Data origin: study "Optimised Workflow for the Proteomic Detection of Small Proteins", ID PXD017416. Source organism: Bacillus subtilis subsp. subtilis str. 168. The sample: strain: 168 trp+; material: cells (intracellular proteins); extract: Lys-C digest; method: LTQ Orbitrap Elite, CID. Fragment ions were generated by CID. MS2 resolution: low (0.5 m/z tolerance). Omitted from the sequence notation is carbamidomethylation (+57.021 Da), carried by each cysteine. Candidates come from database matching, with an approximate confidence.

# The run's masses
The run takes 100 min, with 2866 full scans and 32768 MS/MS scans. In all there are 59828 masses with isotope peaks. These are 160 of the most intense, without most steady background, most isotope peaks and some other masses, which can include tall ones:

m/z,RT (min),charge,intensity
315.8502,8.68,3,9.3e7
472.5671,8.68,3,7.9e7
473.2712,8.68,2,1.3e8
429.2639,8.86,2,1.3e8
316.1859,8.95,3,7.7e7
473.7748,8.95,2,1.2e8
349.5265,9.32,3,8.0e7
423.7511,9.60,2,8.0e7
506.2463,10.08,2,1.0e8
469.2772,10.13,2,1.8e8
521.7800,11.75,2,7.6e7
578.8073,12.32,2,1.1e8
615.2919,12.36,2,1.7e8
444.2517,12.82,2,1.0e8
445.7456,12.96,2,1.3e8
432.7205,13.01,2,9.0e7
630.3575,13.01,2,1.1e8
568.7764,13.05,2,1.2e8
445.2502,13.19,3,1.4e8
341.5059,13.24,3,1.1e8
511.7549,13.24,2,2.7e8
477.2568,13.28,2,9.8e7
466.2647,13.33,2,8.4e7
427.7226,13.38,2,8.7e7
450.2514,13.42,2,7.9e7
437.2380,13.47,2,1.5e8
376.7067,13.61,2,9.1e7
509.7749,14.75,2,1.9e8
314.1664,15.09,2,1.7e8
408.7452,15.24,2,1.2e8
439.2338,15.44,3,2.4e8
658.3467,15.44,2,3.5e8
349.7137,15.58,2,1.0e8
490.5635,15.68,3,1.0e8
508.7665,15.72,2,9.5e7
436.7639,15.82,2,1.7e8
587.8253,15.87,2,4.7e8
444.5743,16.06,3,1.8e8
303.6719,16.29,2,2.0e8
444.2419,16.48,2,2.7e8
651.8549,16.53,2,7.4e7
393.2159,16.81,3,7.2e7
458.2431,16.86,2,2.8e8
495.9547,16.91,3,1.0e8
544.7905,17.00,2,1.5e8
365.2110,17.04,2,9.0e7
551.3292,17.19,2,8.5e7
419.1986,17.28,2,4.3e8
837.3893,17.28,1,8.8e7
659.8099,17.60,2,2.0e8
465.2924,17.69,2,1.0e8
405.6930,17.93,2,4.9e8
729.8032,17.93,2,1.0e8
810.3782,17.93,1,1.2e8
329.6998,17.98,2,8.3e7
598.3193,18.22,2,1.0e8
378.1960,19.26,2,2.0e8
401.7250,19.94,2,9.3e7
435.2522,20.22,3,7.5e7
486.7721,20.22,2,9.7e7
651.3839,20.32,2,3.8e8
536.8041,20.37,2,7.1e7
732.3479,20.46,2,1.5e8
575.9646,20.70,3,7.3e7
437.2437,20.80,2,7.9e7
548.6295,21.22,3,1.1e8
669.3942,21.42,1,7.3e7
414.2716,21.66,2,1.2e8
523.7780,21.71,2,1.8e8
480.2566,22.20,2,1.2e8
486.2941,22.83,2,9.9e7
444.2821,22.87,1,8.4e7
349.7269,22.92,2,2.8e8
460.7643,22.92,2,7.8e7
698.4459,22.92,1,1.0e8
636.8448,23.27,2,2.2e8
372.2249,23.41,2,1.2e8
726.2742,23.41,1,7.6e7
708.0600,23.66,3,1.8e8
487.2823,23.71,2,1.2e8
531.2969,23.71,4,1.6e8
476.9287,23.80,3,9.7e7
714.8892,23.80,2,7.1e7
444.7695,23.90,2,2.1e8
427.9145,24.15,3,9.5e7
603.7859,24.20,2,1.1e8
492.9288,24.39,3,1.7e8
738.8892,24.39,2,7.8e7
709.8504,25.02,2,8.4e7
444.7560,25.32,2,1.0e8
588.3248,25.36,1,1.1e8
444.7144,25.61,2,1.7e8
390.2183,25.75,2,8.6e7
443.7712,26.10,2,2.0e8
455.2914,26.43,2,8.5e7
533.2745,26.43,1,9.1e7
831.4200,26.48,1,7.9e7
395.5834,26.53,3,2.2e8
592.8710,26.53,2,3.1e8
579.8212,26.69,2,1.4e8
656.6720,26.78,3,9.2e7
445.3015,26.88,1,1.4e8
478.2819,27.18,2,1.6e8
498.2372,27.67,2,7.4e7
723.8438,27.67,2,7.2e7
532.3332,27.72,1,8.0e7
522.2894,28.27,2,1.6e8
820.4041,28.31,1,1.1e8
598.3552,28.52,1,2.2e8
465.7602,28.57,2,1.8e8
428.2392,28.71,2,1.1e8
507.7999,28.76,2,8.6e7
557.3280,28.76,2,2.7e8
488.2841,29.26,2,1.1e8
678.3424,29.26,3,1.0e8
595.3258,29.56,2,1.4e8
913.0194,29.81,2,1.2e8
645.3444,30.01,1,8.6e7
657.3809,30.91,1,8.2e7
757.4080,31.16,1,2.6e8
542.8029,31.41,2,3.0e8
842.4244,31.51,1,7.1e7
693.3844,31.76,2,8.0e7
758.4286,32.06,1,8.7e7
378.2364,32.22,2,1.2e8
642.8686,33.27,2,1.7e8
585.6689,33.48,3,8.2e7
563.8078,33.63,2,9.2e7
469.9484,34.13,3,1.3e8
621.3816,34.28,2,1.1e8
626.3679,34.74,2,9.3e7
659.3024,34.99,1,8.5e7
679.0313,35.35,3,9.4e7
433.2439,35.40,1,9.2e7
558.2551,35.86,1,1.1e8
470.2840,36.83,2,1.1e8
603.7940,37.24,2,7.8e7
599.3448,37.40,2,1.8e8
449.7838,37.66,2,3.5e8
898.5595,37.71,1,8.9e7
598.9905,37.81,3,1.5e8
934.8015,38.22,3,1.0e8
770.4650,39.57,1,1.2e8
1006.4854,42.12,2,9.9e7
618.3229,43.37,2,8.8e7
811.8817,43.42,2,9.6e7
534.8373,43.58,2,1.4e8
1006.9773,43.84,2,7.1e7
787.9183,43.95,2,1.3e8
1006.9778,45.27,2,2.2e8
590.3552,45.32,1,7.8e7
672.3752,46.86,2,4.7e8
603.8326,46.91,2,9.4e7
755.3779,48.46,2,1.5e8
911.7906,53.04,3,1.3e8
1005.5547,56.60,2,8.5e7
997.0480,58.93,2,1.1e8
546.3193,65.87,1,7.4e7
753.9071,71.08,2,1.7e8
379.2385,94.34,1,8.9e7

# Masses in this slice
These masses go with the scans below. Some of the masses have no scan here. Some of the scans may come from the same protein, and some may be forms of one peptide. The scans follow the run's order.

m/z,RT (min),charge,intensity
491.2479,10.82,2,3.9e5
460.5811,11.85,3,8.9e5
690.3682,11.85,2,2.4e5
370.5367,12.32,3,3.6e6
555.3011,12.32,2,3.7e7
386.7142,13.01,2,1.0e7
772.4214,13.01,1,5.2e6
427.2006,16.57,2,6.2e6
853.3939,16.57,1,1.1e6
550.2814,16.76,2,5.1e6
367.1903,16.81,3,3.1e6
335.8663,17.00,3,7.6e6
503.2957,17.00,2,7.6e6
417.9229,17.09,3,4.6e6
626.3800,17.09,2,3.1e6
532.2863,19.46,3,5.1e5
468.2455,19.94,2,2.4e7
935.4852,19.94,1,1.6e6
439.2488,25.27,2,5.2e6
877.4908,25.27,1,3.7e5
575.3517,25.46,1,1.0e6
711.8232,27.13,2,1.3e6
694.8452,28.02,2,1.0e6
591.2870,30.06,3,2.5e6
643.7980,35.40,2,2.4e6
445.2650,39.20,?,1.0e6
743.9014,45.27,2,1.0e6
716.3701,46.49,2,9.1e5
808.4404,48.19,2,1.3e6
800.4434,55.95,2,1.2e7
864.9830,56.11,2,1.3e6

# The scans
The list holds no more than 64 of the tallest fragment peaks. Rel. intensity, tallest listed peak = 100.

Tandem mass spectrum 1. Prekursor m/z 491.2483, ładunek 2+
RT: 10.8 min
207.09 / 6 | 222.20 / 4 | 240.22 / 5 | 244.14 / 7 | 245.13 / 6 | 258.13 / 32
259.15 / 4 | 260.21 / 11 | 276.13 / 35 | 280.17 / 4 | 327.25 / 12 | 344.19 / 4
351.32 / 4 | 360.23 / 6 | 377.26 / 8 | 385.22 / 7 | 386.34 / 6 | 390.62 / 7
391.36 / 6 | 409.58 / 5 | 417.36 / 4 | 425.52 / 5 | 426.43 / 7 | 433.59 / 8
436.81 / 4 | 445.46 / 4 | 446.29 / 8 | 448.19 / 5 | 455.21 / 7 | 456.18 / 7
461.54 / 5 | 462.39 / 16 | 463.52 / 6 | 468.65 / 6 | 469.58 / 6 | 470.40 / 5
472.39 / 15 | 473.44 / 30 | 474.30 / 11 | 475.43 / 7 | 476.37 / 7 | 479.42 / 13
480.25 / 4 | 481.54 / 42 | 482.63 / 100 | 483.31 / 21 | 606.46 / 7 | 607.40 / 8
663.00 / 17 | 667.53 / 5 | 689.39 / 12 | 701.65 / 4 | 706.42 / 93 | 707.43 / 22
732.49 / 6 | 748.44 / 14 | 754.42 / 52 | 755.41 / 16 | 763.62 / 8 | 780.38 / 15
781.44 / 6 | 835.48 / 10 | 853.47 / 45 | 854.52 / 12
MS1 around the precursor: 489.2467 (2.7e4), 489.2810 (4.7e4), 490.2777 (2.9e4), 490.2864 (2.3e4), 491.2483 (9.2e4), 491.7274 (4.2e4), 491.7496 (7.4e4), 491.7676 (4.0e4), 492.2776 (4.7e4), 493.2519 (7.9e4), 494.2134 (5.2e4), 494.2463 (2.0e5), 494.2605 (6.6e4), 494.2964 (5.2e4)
Ions assigned:
ion	m/z
y(2)	276.13
y(3)	391.36
b(4)	462.39
b(4) iso1	463.52
precursor-H2O^2	482.63
b(6)-NH3	689.39
b(6)	706.42
b(6) iso1	707.43
y(6)	754.42
y(6) iso1	755.41
b(7)	835.48
y(7)	853.47
y(7) iso1	854.52
ID: KVSFEDEK (confidence 0.99)

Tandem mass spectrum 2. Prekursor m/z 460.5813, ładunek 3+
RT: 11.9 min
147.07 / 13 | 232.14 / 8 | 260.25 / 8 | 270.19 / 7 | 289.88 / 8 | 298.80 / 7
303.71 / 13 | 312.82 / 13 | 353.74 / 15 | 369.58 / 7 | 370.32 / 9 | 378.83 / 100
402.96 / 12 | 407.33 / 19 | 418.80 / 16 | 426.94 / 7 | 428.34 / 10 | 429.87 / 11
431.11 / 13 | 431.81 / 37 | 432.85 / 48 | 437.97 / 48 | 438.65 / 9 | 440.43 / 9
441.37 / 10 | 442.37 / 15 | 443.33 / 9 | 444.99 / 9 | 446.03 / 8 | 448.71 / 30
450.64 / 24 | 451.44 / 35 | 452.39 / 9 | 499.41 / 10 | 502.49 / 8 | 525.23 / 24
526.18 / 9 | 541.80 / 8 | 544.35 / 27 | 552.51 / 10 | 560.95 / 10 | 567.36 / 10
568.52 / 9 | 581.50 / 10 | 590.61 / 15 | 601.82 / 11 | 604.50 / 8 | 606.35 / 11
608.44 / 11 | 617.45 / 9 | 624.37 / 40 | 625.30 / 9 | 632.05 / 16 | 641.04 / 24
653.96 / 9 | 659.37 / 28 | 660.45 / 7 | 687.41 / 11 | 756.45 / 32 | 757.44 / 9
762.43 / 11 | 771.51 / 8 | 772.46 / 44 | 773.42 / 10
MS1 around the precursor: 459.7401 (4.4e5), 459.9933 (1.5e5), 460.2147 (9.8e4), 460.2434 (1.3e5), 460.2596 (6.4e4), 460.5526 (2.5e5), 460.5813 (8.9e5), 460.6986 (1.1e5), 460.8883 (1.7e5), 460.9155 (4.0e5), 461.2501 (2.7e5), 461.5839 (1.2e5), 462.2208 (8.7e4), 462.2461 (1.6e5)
Ions assigned:
ion	m/z
y(1)	147.07
y(2)	260.25
b(6)^2	312.82
y(7)^2	378.83
y(8)^2	407.33
b(8)^2	418.80
y(5)	544.35
b(11)^2	560.95
b(5)	567.36
y(11)^2	590.61
b(6)-H2O	606.35
b(12)^2	617.45
b(6)	624.37
b(6) iso1	625.30
y(12)^2	641.04
y(6)	659.37
y(6) iso1	660.45
y(7)	756.45
y(7) iso1	757.44
ID: VTHQTGPDGQVIK (confidence 0.99)

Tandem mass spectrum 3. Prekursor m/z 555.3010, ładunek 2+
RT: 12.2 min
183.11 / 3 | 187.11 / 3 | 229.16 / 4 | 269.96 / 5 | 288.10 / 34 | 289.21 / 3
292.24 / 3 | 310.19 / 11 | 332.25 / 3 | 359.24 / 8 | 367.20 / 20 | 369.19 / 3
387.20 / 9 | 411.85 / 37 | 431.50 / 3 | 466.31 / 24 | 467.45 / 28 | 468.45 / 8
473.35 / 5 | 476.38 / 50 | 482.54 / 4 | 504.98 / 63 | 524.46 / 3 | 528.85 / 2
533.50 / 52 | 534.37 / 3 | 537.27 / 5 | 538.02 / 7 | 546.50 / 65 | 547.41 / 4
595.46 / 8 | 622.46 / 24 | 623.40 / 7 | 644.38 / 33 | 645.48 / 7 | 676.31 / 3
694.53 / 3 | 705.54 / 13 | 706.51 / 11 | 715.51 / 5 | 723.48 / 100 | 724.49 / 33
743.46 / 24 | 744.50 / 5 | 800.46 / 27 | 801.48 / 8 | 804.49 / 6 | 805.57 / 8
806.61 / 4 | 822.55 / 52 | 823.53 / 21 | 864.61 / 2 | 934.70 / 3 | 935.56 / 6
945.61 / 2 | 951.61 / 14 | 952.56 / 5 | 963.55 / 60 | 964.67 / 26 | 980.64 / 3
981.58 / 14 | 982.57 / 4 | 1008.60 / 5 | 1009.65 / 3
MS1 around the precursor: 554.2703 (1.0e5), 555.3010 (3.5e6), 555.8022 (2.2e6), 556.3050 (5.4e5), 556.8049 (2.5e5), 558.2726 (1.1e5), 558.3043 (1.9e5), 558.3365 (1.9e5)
Ions assigned:
ion	m/z
b(3)	288.10
y(2)-H2O	292.24
y(2)	310.19
a(4)	359.24
y(3)	367.20
b(4)-H2O	369.19
b(4)	387.20
y(7)^2	411.85
y(4)	466.31
y(8)-H2O^2	467.45
y(8)^2	476.38
y(9)^2	504.98
precursor-H2O^2	546.50
y(5)	622.46
y(5) iso1	623.40
b(6)	644.38
b(6) iso1	645.48
y(6)-H2O	705.54
y(6)	723.48
y(6) iso1	724.49
b(7)	743.46
b(7) iso1	744.50
b(8)	800.46
b(8) iso1	801.48
y(7)-H2O	804.49
y(7)-NH3	805.57
y(7)-NH3 iso1	806.61
y(7)	822.55
y(7) iso1	823.53
a(9)	935.56
b(9)-H2O	945.61
y(8)	951.61
y(8) iso1	952.56
b(9)	963.55
b(9) iso1	964.67
y(9)	1008.60
y(9) iso1	1009.65
ID: TGEVTRVGYK (confidence 0.99)

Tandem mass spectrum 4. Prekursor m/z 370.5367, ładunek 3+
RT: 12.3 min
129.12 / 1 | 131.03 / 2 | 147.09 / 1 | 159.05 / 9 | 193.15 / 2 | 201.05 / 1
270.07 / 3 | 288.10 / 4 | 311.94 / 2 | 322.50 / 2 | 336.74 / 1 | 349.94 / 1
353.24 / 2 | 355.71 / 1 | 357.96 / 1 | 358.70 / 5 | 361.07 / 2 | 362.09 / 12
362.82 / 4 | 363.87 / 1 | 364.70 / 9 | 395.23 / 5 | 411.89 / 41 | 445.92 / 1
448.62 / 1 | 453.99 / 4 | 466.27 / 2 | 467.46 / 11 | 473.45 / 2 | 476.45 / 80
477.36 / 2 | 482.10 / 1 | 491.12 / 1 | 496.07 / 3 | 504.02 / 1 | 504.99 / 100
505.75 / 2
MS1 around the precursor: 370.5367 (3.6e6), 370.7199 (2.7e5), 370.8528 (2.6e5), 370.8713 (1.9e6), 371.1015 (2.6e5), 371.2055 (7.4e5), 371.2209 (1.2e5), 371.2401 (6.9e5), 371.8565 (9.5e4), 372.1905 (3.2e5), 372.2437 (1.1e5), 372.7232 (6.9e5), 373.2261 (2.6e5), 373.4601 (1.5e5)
Same neutral mass as scan 3, in a different charge state and at about the same time. Recurring here: that scan's b(3), y(7)^2, y(8)^2 and y(9)^2.
Ions assigned:
ion	m/z
a(2)	131.03
b(2)	159.05
b(3)-H2O	270.07
b(3)	288.10
y(6)^2	362.09
precursor-H2O^3	364.70
y(7)^2	411.89
y(8)-H2O^2	467.46
y(8)^2	476.45
y(9)^2	504.99
ID: TGEVTRVGYK (confidence 0.99)

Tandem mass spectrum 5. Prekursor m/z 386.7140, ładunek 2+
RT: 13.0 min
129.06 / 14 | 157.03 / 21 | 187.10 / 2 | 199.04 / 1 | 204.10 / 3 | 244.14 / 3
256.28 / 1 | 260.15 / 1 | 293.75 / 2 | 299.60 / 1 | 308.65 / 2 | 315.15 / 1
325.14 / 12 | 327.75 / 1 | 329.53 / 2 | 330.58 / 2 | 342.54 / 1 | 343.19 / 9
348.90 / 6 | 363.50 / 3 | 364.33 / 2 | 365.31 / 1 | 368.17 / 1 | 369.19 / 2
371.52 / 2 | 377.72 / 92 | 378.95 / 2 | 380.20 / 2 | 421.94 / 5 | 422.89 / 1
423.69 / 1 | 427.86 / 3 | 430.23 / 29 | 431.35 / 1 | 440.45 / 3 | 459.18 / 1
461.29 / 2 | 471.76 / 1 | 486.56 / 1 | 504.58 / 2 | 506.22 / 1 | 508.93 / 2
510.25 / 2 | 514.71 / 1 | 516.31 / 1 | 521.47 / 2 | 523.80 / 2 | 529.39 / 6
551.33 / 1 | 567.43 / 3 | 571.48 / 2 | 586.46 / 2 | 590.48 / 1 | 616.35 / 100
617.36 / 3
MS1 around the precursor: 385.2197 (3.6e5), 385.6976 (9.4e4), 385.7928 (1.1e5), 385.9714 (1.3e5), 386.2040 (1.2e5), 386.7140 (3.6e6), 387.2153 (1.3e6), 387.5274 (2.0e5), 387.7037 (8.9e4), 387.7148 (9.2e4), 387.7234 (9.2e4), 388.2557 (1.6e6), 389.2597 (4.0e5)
Ions assigned:
ion	m/z
a(2) or y(1)-H2O	129.06
b(2)	157.03
y(2)	204.10
b(3)	244.14
y(6)^2	308.65
b(4)-H2O	325.14
b(4)	343.19
precursor-H2O^2	377.72
y(4)	430.23
y(4) iso1	431.35
y(5)	529.39
y(6)	616.35
y(6) iso1	617.36
ID: GVSVPEGK (confidence 0.98)

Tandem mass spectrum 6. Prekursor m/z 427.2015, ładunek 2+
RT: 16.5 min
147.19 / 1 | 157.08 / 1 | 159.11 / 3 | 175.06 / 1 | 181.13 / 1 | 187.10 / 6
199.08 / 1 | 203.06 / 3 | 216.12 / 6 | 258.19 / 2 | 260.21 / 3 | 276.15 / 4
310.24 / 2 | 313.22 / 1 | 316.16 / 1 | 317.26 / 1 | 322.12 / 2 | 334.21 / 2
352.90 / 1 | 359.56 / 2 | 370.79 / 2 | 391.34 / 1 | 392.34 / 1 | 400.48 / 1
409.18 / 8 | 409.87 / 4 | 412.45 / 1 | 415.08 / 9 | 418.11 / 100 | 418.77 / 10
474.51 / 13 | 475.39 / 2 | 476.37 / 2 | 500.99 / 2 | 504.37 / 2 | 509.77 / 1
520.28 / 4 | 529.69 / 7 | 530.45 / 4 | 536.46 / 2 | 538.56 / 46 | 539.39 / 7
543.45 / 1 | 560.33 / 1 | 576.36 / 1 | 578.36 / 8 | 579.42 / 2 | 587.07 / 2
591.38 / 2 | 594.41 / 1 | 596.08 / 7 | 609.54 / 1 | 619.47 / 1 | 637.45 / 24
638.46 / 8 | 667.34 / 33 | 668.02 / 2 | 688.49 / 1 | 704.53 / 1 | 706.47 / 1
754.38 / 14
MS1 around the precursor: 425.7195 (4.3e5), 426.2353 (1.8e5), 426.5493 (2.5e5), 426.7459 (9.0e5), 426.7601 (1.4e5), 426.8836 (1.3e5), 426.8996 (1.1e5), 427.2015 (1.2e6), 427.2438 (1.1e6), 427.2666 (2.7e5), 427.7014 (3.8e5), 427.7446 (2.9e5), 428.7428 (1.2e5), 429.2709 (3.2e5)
Relative to scan 1, the neutral mass is about 128.09 Da lighter. Shared peaks include scan 1's y(2) and y(6). Shifted by that mass: scan 1's b(4) to 334.21 (b(3) here), b(6) to 578.36 (b(5) here).
Ions assigned:
ion	m/z
a(2)	159.11
b(2)	187.10
y(2)-H2O	258.19
y(2)	276.15
b(3)	334.21
precursor-H2O^2	418.11
y(4)	520.28
b(5)	578.36
b(5) iso1	579.42
y(5)	667.34
y(6)	754.38
ID: VSFEDEK (confidence 0.99)

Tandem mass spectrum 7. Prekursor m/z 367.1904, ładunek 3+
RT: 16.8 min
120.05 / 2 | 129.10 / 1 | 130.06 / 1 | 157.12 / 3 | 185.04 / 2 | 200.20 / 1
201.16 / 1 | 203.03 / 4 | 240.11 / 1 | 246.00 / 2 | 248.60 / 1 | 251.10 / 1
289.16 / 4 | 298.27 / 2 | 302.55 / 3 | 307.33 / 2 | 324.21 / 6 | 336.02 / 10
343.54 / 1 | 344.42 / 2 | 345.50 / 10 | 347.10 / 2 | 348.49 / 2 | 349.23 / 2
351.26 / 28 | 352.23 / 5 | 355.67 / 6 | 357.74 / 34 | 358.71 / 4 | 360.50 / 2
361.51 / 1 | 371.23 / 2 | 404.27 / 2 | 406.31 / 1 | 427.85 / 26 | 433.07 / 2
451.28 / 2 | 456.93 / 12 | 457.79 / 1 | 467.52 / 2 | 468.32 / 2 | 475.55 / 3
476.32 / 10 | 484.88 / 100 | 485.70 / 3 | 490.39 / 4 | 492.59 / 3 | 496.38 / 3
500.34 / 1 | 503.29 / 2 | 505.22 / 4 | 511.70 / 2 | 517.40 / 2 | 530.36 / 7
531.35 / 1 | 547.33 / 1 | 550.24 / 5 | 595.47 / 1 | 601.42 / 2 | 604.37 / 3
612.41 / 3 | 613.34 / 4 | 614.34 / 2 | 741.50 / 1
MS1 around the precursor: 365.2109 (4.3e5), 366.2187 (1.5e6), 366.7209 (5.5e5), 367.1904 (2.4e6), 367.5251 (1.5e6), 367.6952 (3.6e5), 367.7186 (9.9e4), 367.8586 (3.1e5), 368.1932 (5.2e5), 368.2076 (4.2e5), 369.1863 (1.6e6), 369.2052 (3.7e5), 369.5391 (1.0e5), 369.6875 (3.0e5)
Ions assigned:
ion	m/z
b(2)	246.00
y(3)	289.16
y(6)^2	302.55
y(4)	404.27
y(8)^2	427.85
y(9)^2	484.88
b(4)	496.38
y(5)	505.22
y(6)	604.37
ID: MNIHVTDAAK (confidence 0.99)

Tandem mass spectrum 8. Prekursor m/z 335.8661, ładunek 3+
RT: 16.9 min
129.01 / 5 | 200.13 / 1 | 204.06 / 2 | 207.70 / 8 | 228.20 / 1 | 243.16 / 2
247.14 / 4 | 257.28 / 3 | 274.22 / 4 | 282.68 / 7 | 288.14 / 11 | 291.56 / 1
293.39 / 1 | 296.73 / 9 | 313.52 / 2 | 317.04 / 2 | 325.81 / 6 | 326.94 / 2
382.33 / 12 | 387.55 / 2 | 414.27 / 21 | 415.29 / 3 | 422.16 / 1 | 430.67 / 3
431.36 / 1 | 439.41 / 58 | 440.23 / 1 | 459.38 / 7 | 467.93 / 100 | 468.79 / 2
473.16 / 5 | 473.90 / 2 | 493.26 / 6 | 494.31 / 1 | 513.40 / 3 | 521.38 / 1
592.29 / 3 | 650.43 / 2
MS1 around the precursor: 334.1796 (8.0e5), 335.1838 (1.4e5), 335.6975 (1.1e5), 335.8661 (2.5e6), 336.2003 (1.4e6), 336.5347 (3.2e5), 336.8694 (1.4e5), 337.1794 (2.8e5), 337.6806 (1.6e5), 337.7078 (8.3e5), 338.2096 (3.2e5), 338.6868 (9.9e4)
Ions assigned:
ion	m/z
b(2)	129.01
y(2)	204.06
y(4)^2	207.70
b(5)^2	247.14
y(5)^2	257.28
b(6)-NH3^2 or b(6)-H2O^2	288.14
b(6)^2	296.73
y(6)^2	325.81
y(7)^2	382.33
y(4)	414.27
y(4) iso1	415.29
y(8)^2	439.41
y(9)^2	467.93
b(5)	493.26
b(5) iso1	494.31
y(5)	513.40
b(6)	592.29
y(6)	650.43
ID: AGNIHVPIGK (confidence 0.99)

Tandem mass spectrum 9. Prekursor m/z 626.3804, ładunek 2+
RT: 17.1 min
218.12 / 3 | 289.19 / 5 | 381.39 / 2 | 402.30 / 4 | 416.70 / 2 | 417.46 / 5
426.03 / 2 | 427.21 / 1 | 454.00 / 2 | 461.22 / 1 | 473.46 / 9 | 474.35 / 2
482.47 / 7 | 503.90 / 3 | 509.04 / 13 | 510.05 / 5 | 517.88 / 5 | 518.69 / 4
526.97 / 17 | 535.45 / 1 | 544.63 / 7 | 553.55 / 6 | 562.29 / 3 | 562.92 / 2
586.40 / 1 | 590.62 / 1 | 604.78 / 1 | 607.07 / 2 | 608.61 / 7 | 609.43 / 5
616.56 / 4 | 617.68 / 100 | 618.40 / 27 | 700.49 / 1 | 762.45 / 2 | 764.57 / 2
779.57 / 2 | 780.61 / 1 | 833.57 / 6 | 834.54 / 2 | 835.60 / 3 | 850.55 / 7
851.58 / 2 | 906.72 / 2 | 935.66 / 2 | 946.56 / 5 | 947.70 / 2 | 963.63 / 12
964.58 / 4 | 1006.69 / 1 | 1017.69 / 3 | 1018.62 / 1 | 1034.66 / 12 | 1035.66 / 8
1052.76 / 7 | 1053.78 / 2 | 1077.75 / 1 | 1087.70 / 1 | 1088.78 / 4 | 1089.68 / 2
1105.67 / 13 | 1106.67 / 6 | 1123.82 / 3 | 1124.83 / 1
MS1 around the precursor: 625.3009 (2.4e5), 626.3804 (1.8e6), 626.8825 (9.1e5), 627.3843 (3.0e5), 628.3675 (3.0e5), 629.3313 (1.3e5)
Ions assigned:
ion	m/z
y(2)	218.12
y(3)	289.19
y(4)	402.30
y(5)	473.46
y(5) iso1	474.35
b(10)-H2O^2	509.04
y(10)^2	526.97
precursor-H2O^2	617.68
b(7)	779.57
b(8)-NH3	833.57
b(8)-NH3 iso1	834.54
b(8)	850.55
b(8) iso1	851.58
b(9)-NH3	946.56
b(9)-NH3 iso1	947.70
b(9)	963.63
b(9) iso1	964.58
b(10)-NH3	1017.69
b(10)-NH3 iso1	1018.62
b(10)	1034.66
y(10)	1052.76
y(10) iso1	1053.78
b(11)-NH3	1088.78
b(11)-NH3 iso1	1089.68
b(11)	1105.67
y(11)	1123.82
y(11) iso1	1124.83
ID: QAPVRNLALAAK (confidence 0.99)

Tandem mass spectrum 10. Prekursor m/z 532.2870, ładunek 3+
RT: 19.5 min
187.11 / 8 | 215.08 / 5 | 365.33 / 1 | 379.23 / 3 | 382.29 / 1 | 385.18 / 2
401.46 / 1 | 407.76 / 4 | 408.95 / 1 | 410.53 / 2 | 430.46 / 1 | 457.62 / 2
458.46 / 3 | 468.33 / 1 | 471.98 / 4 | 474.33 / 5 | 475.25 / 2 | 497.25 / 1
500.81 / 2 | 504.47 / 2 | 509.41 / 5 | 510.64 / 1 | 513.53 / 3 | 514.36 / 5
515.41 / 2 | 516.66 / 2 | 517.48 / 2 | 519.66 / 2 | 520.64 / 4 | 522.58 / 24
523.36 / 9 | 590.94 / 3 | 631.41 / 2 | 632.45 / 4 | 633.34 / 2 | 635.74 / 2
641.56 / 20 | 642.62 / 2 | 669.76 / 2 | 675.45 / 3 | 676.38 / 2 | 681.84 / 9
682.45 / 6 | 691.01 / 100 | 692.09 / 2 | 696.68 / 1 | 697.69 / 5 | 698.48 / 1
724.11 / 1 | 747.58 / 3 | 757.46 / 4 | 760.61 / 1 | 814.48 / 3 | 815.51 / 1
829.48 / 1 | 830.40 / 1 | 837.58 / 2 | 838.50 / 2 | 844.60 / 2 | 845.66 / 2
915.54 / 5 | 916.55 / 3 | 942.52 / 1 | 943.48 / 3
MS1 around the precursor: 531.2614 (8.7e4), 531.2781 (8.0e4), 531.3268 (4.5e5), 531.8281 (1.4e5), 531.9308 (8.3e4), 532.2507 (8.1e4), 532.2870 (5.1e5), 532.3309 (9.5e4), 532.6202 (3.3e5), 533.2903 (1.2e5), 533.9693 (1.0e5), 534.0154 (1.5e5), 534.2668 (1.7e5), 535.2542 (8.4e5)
Relative to scan 2, this peptide measures about 215.12 Da heavier. Recurring here: that scan's y(7)^2, y(8)^2 and y(11)^2.
Ions assigned:
ion	m/z
a(2)	187.11
b(2)	215.08
y(7)^2	379.23
y(8)^2	407.76
y(9)^2	458.46
y(10)^2	522.58
y(11)^2	590.94
y(12)^2	641.56
y(13)-H2O^2	681.84
y(13)^2	691.01
y(14)^2	747.58
y(7)	757.46
y(8)	814.48
y(8) iso1	815.51
y(9)	915.54
y(9) iso1	916.55
ID: TLVTHQTGPDGQ[+0.9840]VIK (confidence 0.90)

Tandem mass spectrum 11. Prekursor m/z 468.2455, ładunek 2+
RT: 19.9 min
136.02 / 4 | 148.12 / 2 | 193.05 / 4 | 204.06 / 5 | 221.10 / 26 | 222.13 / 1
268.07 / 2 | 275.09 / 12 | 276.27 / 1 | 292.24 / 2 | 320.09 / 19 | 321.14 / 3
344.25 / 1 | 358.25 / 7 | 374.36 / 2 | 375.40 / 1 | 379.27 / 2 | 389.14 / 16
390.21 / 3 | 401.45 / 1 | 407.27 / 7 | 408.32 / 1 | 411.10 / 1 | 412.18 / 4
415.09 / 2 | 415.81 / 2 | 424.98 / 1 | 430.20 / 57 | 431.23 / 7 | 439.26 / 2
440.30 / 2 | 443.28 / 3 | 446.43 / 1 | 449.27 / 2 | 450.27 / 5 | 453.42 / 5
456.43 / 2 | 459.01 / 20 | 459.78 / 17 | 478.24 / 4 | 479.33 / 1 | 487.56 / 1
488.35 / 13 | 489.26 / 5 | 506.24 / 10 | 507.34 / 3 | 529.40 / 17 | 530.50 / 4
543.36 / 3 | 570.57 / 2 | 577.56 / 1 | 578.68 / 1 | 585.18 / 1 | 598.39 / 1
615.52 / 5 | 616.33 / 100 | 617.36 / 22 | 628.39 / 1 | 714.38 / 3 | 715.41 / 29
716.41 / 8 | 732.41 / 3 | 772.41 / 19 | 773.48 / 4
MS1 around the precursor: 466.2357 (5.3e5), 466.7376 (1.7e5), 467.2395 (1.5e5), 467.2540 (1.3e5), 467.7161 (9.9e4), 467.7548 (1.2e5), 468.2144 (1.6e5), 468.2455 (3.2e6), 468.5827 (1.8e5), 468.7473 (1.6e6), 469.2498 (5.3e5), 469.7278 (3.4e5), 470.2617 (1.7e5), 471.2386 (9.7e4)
Compared with scan 5, this peptide measures about 163.06 Da heavier. Recurring here: scan 5's y(4), y(5) and y(6). Shifted by that mass: scan 5's b(2) to 320.09 (b(3) here), b(3) to 407.27 (b(4) here), b(4) to 506.24 (b(5) here).
Ions assigned:
ion	m/z
a(2)	193.05
b(2)	221.10
b(3)	320.09
y(7)^2	358.25
b(4)-H2O	389.14
b(4)-H2O iso1	390.21
b(4)	407.27
b(4) iso1	408.32
y(4)-H2O	412.18
y(4)	430.20
y(4) iso1	431.23
precursor-H2O^2	459.01
a(5)	478.24
b(5)-H2O	488.35
b(5)-H2O iso1	489.26
b(5)	506.24
b(5) iso1	507.34
y(5)	529.40
y(5) iso1	530.50
y(6)	616.33
y(6) iso1	617.36
b(7)-H2O	714.38
y(7)	715.41
y(7) iso1	716.41
b(7)	732.41
y(8)	772.41
y(8) iso1	773.48
ID: YGVSVPEGK (confidence 0.99)

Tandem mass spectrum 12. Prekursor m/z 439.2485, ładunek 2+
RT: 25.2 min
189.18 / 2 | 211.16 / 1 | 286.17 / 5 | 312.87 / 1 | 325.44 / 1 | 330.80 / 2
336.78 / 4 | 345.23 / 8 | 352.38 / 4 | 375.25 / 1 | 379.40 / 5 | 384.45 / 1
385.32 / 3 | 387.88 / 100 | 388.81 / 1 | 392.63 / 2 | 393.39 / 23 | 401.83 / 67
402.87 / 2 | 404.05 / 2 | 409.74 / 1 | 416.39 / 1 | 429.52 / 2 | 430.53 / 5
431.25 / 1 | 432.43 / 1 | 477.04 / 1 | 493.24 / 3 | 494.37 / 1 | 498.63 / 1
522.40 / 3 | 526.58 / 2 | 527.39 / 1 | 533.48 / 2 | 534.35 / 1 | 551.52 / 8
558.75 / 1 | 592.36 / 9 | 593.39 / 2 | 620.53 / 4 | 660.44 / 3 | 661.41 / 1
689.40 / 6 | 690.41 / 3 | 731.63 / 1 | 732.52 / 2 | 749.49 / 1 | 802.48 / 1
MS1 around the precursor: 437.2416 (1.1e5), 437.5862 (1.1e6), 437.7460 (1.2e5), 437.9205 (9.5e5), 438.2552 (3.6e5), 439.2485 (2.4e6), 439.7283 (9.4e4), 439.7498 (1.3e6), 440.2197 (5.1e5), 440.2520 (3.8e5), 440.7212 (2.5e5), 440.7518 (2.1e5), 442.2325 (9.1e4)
Against scan 8, the neutral mass is about 128.09 Da lighter. Recurring here: that scan's b(5) and b(6). Shifted by that mass: that scan's y(4) to 286.17 (y(3) here), y(5) to 385.32 (y(4) here), y(6) to 522.40 (y(5) here).
Ions assigned:
ion	m/z
y(3)	286.17
b(7)^2	345.23
y(4)	385.32
b(8)^2	401.83
b(5)	493.24
b(5) iso1	494.37
y(5)	522.40
b(6)	592.36
b(6) iso1	593.39
b(7)	689.40
b(7) iso1	690.41
ID: AGNIHVPIG (confidence 0.99)

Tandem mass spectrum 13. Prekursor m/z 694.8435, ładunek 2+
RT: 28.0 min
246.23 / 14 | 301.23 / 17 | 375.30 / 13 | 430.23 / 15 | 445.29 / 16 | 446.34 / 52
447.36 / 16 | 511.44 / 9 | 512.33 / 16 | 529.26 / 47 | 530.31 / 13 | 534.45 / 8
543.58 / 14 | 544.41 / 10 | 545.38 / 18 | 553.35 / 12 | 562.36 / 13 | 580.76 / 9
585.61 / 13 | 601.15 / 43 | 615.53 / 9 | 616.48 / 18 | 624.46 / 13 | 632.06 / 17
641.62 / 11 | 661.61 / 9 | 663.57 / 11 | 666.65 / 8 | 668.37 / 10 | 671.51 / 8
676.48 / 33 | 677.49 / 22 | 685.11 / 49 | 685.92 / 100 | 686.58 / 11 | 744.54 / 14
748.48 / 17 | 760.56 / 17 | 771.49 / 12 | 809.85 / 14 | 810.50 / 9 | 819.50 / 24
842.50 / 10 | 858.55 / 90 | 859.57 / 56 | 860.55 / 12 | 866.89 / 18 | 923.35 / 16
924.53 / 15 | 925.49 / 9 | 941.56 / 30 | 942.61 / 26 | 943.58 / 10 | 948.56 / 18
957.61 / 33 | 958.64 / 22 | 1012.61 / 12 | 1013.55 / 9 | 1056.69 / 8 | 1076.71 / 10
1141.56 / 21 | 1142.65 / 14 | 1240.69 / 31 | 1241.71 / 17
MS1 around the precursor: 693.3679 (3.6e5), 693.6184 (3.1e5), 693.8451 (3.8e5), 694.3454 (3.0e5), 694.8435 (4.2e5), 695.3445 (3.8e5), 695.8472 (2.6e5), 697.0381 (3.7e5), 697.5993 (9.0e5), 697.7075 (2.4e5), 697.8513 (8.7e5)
Ions assigned:
ion	m/z
y(3)	301.23
b(5)-NH3	553.35
b(6)-NH3	624.46
precursor-H2O^2	685.92
y(7)	748.48
b(7)-NH3	771.49
y(8)	819.50
y(9)	948.56
y(10)	1076.71
ID: QALQQ[+0.9840]AFDANPGK (confidence 0.70); alternatively QALQ[+0.9840]QAFDANPGK (confidence 0.15); alternatively QALQQ[+0.9840]AFADNPGK (confidence 0.10)

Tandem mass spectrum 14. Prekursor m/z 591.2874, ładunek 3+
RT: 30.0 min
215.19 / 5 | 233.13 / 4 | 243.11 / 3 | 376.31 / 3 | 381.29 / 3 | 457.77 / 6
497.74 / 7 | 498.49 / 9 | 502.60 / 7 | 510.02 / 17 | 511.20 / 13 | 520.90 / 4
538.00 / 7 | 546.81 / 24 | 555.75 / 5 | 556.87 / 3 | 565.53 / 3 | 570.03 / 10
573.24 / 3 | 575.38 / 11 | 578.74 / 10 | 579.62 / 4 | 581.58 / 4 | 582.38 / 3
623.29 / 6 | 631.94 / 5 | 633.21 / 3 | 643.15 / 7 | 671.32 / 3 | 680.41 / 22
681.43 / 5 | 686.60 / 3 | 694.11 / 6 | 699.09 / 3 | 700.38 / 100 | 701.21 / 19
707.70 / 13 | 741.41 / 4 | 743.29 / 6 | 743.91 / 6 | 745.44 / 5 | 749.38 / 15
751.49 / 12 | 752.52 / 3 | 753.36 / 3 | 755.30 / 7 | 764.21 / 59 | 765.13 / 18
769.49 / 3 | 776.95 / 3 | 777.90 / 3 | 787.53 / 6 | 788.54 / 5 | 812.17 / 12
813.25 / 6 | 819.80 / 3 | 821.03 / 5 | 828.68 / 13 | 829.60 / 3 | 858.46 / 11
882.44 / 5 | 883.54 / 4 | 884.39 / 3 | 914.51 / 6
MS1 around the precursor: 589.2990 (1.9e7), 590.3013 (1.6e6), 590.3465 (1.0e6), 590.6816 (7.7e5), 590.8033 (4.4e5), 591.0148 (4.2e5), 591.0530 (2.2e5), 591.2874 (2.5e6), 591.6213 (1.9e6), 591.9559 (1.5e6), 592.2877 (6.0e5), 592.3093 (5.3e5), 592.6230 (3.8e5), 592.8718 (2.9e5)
Ions assigned:
ion	m/z
b(10)^2 or y(10)^2	546.81
y(11)^2	575.38
b(5)	623.29
y(6) or b(6)	680.41
y(7)	751.49
y(7) iso1	752.52
y(15)-H2O^2	812.17
y(15)^2	821.03
ID: MDVYNGEVIAFTIGDK (confidence 0.25)

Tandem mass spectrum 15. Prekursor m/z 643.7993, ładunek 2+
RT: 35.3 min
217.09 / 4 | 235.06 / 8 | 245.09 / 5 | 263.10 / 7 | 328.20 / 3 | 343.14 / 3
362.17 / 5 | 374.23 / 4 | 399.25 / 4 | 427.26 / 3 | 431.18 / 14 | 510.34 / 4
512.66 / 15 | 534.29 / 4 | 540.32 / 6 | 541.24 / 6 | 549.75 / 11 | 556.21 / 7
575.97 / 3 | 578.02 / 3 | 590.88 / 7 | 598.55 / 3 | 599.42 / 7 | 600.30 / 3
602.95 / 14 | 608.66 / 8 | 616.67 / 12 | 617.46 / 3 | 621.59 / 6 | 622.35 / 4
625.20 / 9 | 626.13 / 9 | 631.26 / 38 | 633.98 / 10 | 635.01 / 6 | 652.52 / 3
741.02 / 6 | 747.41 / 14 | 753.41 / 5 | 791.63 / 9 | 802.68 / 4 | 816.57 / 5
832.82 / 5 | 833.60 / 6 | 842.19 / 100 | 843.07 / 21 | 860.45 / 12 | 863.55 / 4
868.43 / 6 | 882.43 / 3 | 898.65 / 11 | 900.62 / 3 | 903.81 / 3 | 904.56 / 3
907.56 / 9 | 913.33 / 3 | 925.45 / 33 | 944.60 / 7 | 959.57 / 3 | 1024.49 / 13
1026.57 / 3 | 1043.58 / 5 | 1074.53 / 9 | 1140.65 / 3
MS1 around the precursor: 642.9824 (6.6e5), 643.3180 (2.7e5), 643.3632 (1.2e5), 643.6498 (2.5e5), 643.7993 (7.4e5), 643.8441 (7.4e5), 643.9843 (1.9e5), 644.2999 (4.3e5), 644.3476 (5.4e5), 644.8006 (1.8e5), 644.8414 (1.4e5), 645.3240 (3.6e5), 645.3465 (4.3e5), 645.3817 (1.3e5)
Ions assigned:
ion	m/z
a(2)	235.06
b(2)-H2O	245.09
b(2)	263.10
b(3)	362.17
y(3)	374.23
y(9)^2	512.66
b(5)	534.29
y(6)	753.41
y(7)	868.43
y(8)-H2O	907.56
b(8)	913.33
y(8)	925.45
y(9)	1024.49
b(9)	1026.57
b(10)	1140.65
ID: DFVGDTDYINK (confidence 0.99)

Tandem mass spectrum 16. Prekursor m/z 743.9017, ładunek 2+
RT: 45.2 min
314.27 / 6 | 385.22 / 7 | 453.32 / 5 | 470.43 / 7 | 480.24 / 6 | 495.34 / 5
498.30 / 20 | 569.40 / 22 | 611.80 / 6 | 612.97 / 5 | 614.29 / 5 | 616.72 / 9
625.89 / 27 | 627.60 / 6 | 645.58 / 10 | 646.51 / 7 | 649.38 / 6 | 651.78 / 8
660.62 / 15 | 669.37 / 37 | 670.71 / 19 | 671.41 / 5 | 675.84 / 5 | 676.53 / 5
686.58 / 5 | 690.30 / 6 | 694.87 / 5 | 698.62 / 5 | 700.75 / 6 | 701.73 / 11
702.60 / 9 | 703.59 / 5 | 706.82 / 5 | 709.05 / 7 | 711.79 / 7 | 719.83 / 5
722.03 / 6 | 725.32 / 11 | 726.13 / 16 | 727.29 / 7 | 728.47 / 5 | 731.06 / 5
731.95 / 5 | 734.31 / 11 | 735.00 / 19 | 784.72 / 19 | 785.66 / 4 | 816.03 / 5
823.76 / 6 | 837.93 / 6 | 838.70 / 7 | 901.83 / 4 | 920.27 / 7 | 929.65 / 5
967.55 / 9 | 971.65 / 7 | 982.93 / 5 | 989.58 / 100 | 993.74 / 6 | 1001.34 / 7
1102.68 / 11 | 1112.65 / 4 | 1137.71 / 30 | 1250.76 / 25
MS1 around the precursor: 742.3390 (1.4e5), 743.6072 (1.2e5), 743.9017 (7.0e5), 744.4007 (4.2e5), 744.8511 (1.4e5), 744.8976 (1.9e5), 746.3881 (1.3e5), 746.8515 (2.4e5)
Ions assigned:
ion	m/z
b(4)	385.22
a(5)	470.43
b(5)-H2O	480.24
y(9)^2	495.34
b(5)	498.30
b(11)^2	569.40
b(12)^2	625.89
y(6)	649.38
b(13)^2	669.37
precursor-H2O^2	735.00
b(9)	967.55
y(9)	989.58
y(10)	1102.68
b(11)	1137.71
b(12)	1250.76
ID: ALAELPSREGLLSM (confidence 0.99)

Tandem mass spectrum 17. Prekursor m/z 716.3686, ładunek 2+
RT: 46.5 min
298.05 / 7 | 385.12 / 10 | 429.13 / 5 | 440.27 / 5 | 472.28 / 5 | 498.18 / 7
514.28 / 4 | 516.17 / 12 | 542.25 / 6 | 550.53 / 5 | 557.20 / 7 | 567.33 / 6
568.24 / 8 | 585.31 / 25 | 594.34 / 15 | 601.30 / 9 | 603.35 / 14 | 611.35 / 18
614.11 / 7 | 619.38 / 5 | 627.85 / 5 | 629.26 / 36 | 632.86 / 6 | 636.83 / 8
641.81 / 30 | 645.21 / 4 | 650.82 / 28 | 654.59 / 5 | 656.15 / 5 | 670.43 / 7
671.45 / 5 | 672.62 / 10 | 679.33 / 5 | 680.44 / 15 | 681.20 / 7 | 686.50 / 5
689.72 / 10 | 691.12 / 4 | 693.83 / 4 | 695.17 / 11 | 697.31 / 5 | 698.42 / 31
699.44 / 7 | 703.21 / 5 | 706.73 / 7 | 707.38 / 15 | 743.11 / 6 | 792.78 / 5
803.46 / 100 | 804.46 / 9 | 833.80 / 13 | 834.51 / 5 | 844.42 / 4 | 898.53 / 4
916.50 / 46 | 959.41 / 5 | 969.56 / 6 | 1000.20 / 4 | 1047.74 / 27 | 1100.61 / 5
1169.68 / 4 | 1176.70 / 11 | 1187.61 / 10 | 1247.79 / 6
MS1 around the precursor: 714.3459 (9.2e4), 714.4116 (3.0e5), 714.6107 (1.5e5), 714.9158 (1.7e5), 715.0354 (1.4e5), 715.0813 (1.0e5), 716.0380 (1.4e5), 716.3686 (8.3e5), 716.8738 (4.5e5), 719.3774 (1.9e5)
Ions assigned:
ion	m/z
b(4)	385.12
b(5)-H2O	498.18
b(5)	516.17
b(11)^2	594.34
y(5)-H2O or a(6)	601.30
b(6)-H2O	611.35
y(5)	619.38
b(6)	629.26
b(12)^2	650.82
y(6)-H2O or b(7)-H2O	698.42
precursor-H2O^2	707.38
y(7)	803.46
y(7) iso1	804.46
y(8)-H2O	898.53
y(8)	916.50
b(9)	969.56
y(9)	1047.74
b(10)	1100.61
b(11)-H2O	1169.68
y(10)	1176.70
b(11)	1187.61
y(11)	1247.79
ID: SPAEMLSPRMSIL (confidence 0.99)

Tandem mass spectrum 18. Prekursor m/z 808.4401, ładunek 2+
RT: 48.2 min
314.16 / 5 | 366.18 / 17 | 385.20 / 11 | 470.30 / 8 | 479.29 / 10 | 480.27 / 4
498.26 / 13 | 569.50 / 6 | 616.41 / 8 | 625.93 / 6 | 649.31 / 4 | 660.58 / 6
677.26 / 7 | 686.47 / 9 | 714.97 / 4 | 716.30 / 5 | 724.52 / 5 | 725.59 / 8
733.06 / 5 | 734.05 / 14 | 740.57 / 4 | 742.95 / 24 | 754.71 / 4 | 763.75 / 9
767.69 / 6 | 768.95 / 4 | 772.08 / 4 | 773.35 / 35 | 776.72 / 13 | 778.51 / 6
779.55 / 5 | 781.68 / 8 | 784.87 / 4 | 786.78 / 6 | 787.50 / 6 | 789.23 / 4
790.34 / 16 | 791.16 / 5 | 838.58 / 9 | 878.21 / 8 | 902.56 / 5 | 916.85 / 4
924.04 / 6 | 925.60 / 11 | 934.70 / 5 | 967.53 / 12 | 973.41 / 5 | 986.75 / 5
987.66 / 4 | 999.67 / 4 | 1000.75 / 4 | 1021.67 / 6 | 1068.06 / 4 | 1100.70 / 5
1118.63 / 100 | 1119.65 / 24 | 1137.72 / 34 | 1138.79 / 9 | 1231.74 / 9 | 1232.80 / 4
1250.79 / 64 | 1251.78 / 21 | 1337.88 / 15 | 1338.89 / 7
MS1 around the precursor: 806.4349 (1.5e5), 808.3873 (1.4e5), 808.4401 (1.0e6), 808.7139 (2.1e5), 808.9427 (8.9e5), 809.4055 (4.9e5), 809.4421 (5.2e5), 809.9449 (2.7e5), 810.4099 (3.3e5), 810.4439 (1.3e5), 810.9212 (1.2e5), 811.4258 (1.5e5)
Compared with scan 16, this peptide measures about 129.08 Da heavier. The peaks in common include that scan's b(4), b(5), b(9), b(11) and b(12). Moved by the same mass: that scan's y(6) to 778.51 (y(7) here), y(9) to 1118.63 (y(10) here), y(10) to 1231.74 (y(11) here).
Ions assigned:
ion	m/z
y(3)	366.18
b(4)	385.20
a(5)	470.30
y(4)	479.29
b(5)	498.26
y(11)^2	616.41
y(6)	649.31
b(14)-H2O^2	734.05
b(14)^2	742.95
y(14)^2	773.35
y(7)	778.51
b(8)	838.58
b(9)	967.53
y(9)	1021.67
y(10)-H2O	1100.70
y(10)	1118.63
b(11)	1137.72
b(11) iso1	1138.79
y(11)	1231.74
b(12)	1250.79
b(12) iso1	1251.78
b(13)	1337.88
b(13) iso1	1338.89
ID: ALAELPSREGLLSM[+15.9949]L (confidence 0.99)

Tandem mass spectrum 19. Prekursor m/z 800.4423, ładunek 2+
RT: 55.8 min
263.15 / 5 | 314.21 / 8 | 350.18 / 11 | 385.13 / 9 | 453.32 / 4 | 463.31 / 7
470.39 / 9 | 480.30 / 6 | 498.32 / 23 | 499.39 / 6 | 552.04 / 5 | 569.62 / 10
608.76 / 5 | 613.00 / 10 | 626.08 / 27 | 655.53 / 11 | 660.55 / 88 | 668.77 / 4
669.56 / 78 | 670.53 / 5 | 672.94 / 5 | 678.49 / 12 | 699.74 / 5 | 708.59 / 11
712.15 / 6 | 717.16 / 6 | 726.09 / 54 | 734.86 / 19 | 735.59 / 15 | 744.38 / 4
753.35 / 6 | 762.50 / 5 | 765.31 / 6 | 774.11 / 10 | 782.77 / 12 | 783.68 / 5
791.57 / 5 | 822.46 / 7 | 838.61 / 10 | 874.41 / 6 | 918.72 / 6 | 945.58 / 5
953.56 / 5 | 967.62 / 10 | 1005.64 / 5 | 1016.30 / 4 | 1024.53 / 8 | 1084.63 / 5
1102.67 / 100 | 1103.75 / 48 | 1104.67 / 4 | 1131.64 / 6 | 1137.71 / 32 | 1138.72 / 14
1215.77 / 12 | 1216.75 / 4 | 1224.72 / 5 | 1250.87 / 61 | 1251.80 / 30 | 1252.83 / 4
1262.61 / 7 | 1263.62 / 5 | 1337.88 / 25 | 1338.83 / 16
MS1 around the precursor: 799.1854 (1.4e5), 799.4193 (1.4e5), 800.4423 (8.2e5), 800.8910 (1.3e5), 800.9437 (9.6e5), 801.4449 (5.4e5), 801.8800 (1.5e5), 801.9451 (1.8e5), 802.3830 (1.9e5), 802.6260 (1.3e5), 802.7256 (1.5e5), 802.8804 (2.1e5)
Relative to scan 18, this peptide measures about 16.00 Da lighter. Shared peaks include that scan's b(4), b(5), b(8), b(9), b(11), b(12) and b(13). Shifted by that mass: that scan's y(3) to 350.18, y(4) to 463.31, y(7) to 762.50, y(9) to 1005.64, y(10) to 1102.67.
Ions assigned:
ion	m/z
y(2)	263.15
y(3)	350.18
b(4)	385.13
y(4)	463.31
a(5)	470.39
b(5)-H2O	480.30
b(5)	498.32
b(5) iso1	499.39
y(10)^2	552.04
b(11)^2	569.62
b(12)^2	626.08
b(13)^2	669.56
y(12)^2	672.94
y(13)^2	708.59
b(14)-H2O^2	726.09
y(7)	762.50
precursor-H2O^2	791.57
b(8)	838.61
y(8)	918.72
b(9)	967.62
y(9)	1005.64
b(10)	1024.53
y(10)-H2O	1084.63
y(10)	1102.67
y(10) iso1	1103.75
b(11)	1137.71
b(11) iso1	1138.72
y(11)	1215.77
y(11) iso1	1216.75
b(12)	1250.87
b(12) iso1	1251.80
b(13)	1337.88
b(13) iso1	1338.83
ID: ALAELPSREGLLSML (confidence 0.99)

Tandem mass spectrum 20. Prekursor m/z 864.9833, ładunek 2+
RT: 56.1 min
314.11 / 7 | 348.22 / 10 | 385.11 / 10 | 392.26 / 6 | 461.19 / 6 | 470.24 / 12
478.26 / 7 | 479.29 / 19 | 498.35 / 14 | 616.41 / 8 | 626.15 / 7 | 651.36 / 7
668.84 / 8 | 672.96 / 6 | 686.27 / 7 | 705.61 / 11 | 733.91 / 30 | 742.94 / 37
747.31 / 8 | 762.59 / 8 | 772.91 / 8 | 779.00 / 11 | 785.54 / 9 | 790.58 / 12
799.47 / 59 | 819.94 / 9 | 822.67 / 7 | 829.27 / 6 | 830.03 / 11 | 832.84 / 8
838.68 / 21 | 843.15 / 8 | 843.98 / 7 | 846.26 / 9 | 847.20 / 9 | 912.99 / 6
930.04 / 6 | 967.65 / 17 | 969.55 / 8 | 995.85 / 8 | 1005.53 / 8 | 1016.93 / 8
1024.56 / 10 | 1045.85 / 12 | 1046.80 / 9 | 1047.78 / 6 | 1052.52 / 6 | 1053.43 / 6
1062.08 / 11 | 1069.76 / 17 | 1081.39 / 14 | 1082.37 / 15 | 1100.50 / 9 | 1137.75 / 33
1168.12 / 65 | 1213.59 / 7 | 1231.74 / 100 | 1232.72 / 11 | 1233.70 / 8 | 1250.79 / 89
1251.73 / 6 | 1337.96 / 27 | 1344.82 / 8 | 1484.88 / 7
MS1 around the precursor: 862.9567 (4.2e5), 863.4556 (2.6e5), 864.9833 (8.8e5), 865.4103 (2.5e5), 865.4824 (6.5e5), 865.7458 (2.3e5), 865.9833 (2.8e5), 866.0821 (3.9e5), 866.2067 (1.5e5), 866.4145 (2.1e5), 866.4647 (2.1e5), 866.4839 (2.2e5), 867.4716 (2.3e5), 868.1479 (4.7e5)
Against scan 18, this peptide measures about 113.09 Da heavier. The peaks in common include that scan's b(5), b(8), b(9), b(11), b(12), b(13) and b(14)^2. Shifted by that mass, divided by the ion's charge: scan 18's y(3) to 479.29 (y(4) here), y(6) to 762.59 (y(7) here), y(10) to 1231.74 (y(11) here), y(11) to 1344.82 (y(12) here), y(11)^2 to 672.96 (y(12)^2 here).
Ions assigned:
ion	m/z
y(3)	392.26
y(4)	479.29
b(5)	498.35
y(11)^2	616.41
y(12)^2	672.96
y(6)	705.61
b(14)^2	742.94
y(7)	762.59
b(15)^2	799.47
b(8)	838.68
b(9)	967.65
b(10)	1024.56
b(11)	1137.75
y(11)	1231.74
y(11) iso1	1232.72
b(12)	1250.79
b(12) iso1	1251.73
b(13)	1337.96
y(12)	1344.82
b(14)	1484.88
ID: ALAELPSREGLLSM[+15.9949]LL (confidence 0.99)

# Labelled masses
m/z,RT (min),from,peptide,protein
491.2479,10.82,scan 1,KVSFEDEK,rplA
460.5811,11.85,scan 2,VTHQTGPDGQVIK,sucC
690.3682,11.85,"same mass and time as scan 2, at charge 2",VTHQTGPDGQVIK,sucC
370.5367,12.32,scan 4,TGEVTRVGYK,rplX
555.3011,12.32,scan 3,TGEVTRVGYK,rplX
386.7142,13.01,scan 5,GVSVPEGK,sucC
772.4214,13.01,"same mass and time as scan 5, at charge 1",GVSVPEGK,sucC
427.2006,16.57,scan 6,VSFEDEK,rplA
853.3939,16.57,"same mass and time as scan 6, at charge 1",VSFEDEK,rplA
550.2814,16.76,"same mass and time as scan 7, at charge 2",MNIHVTDAAK,yqkB
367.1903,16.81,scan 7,MNIHVTDAAK,yqkB
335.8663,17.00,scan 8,AGNIHVPIGK,rplA
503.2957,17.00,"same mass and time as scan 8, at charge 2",AGNIHVPIGK,rplA
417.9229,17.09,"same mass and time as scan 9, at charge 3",QAPVRNLALAAK,rplJ
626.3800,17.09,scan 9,QAPVRNLALAAK,rplJ
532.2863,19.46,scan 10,TLVTHQTGPDGQ[+0.9840]VIK,sucC
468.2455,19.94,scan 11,YGVSVPEGK,sucC
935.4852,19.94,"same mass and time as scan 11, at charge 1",YGVSVPEGK,sucC
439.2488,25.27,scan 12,AGNIHVPIG,rplA
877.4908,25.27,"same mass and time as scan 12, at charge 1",AGNIHVPIG,rplA
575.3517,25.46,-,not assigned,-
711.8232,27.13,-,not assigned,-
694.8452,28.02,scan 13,QALQQ[+0.9840]AFDANPGK (site uncertain),yqkB
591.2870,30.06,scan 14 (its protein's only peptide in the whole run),MDVYNGEVIAFTIGDK (only a guess),"Mobile element protein (A0AAP1E9G4), if the peptide is right (rests on one peptide)"
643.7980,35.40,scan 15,DFVGDTDYINK,rplA
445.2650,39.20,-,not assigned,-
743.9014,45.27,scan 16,ALAELPSREGLLSM,rplJ
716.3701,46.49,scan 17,SPAEMLSPRMSIL,yqkB
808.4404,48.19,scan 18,ALAELPSREGLLSM[+15.9949]L,rplJ
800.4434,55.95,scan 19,ALAELPSREGLLSML,rplJ
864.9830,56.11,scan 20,ALAELPSREGLLSM[+15.9949]LL,rplJ

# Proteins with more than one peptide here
- Scans 1, 6, 8, 12 and 15: 5 peptides of Large ribosomal subunit protein uL1 (rplA, Q06797). These scans cover residues 93-103 and 168-184 of its 232 residues.
- Scans 2, 5, 10 and 11: 4 peptides of Succinate--CoA ligase [ADP-forming] subunit beta (sucC, P80886). These scans cover residues 15-23 and 80-94 of its 385 residues.
- Scans 7, 13 and 17: 3 peptides of Uncharacterized protein YqkB (yqkB, P54565). These scans cover residues 1-23 and 93-105 of its 107 residues.
- Scans 9, 16, 18, 19 and 20: 4 peptides of Large ribosomal subunit protein uL10 (rplJ, P42923). These scans cover residues 125-140 and 144-155 of its 166 residues.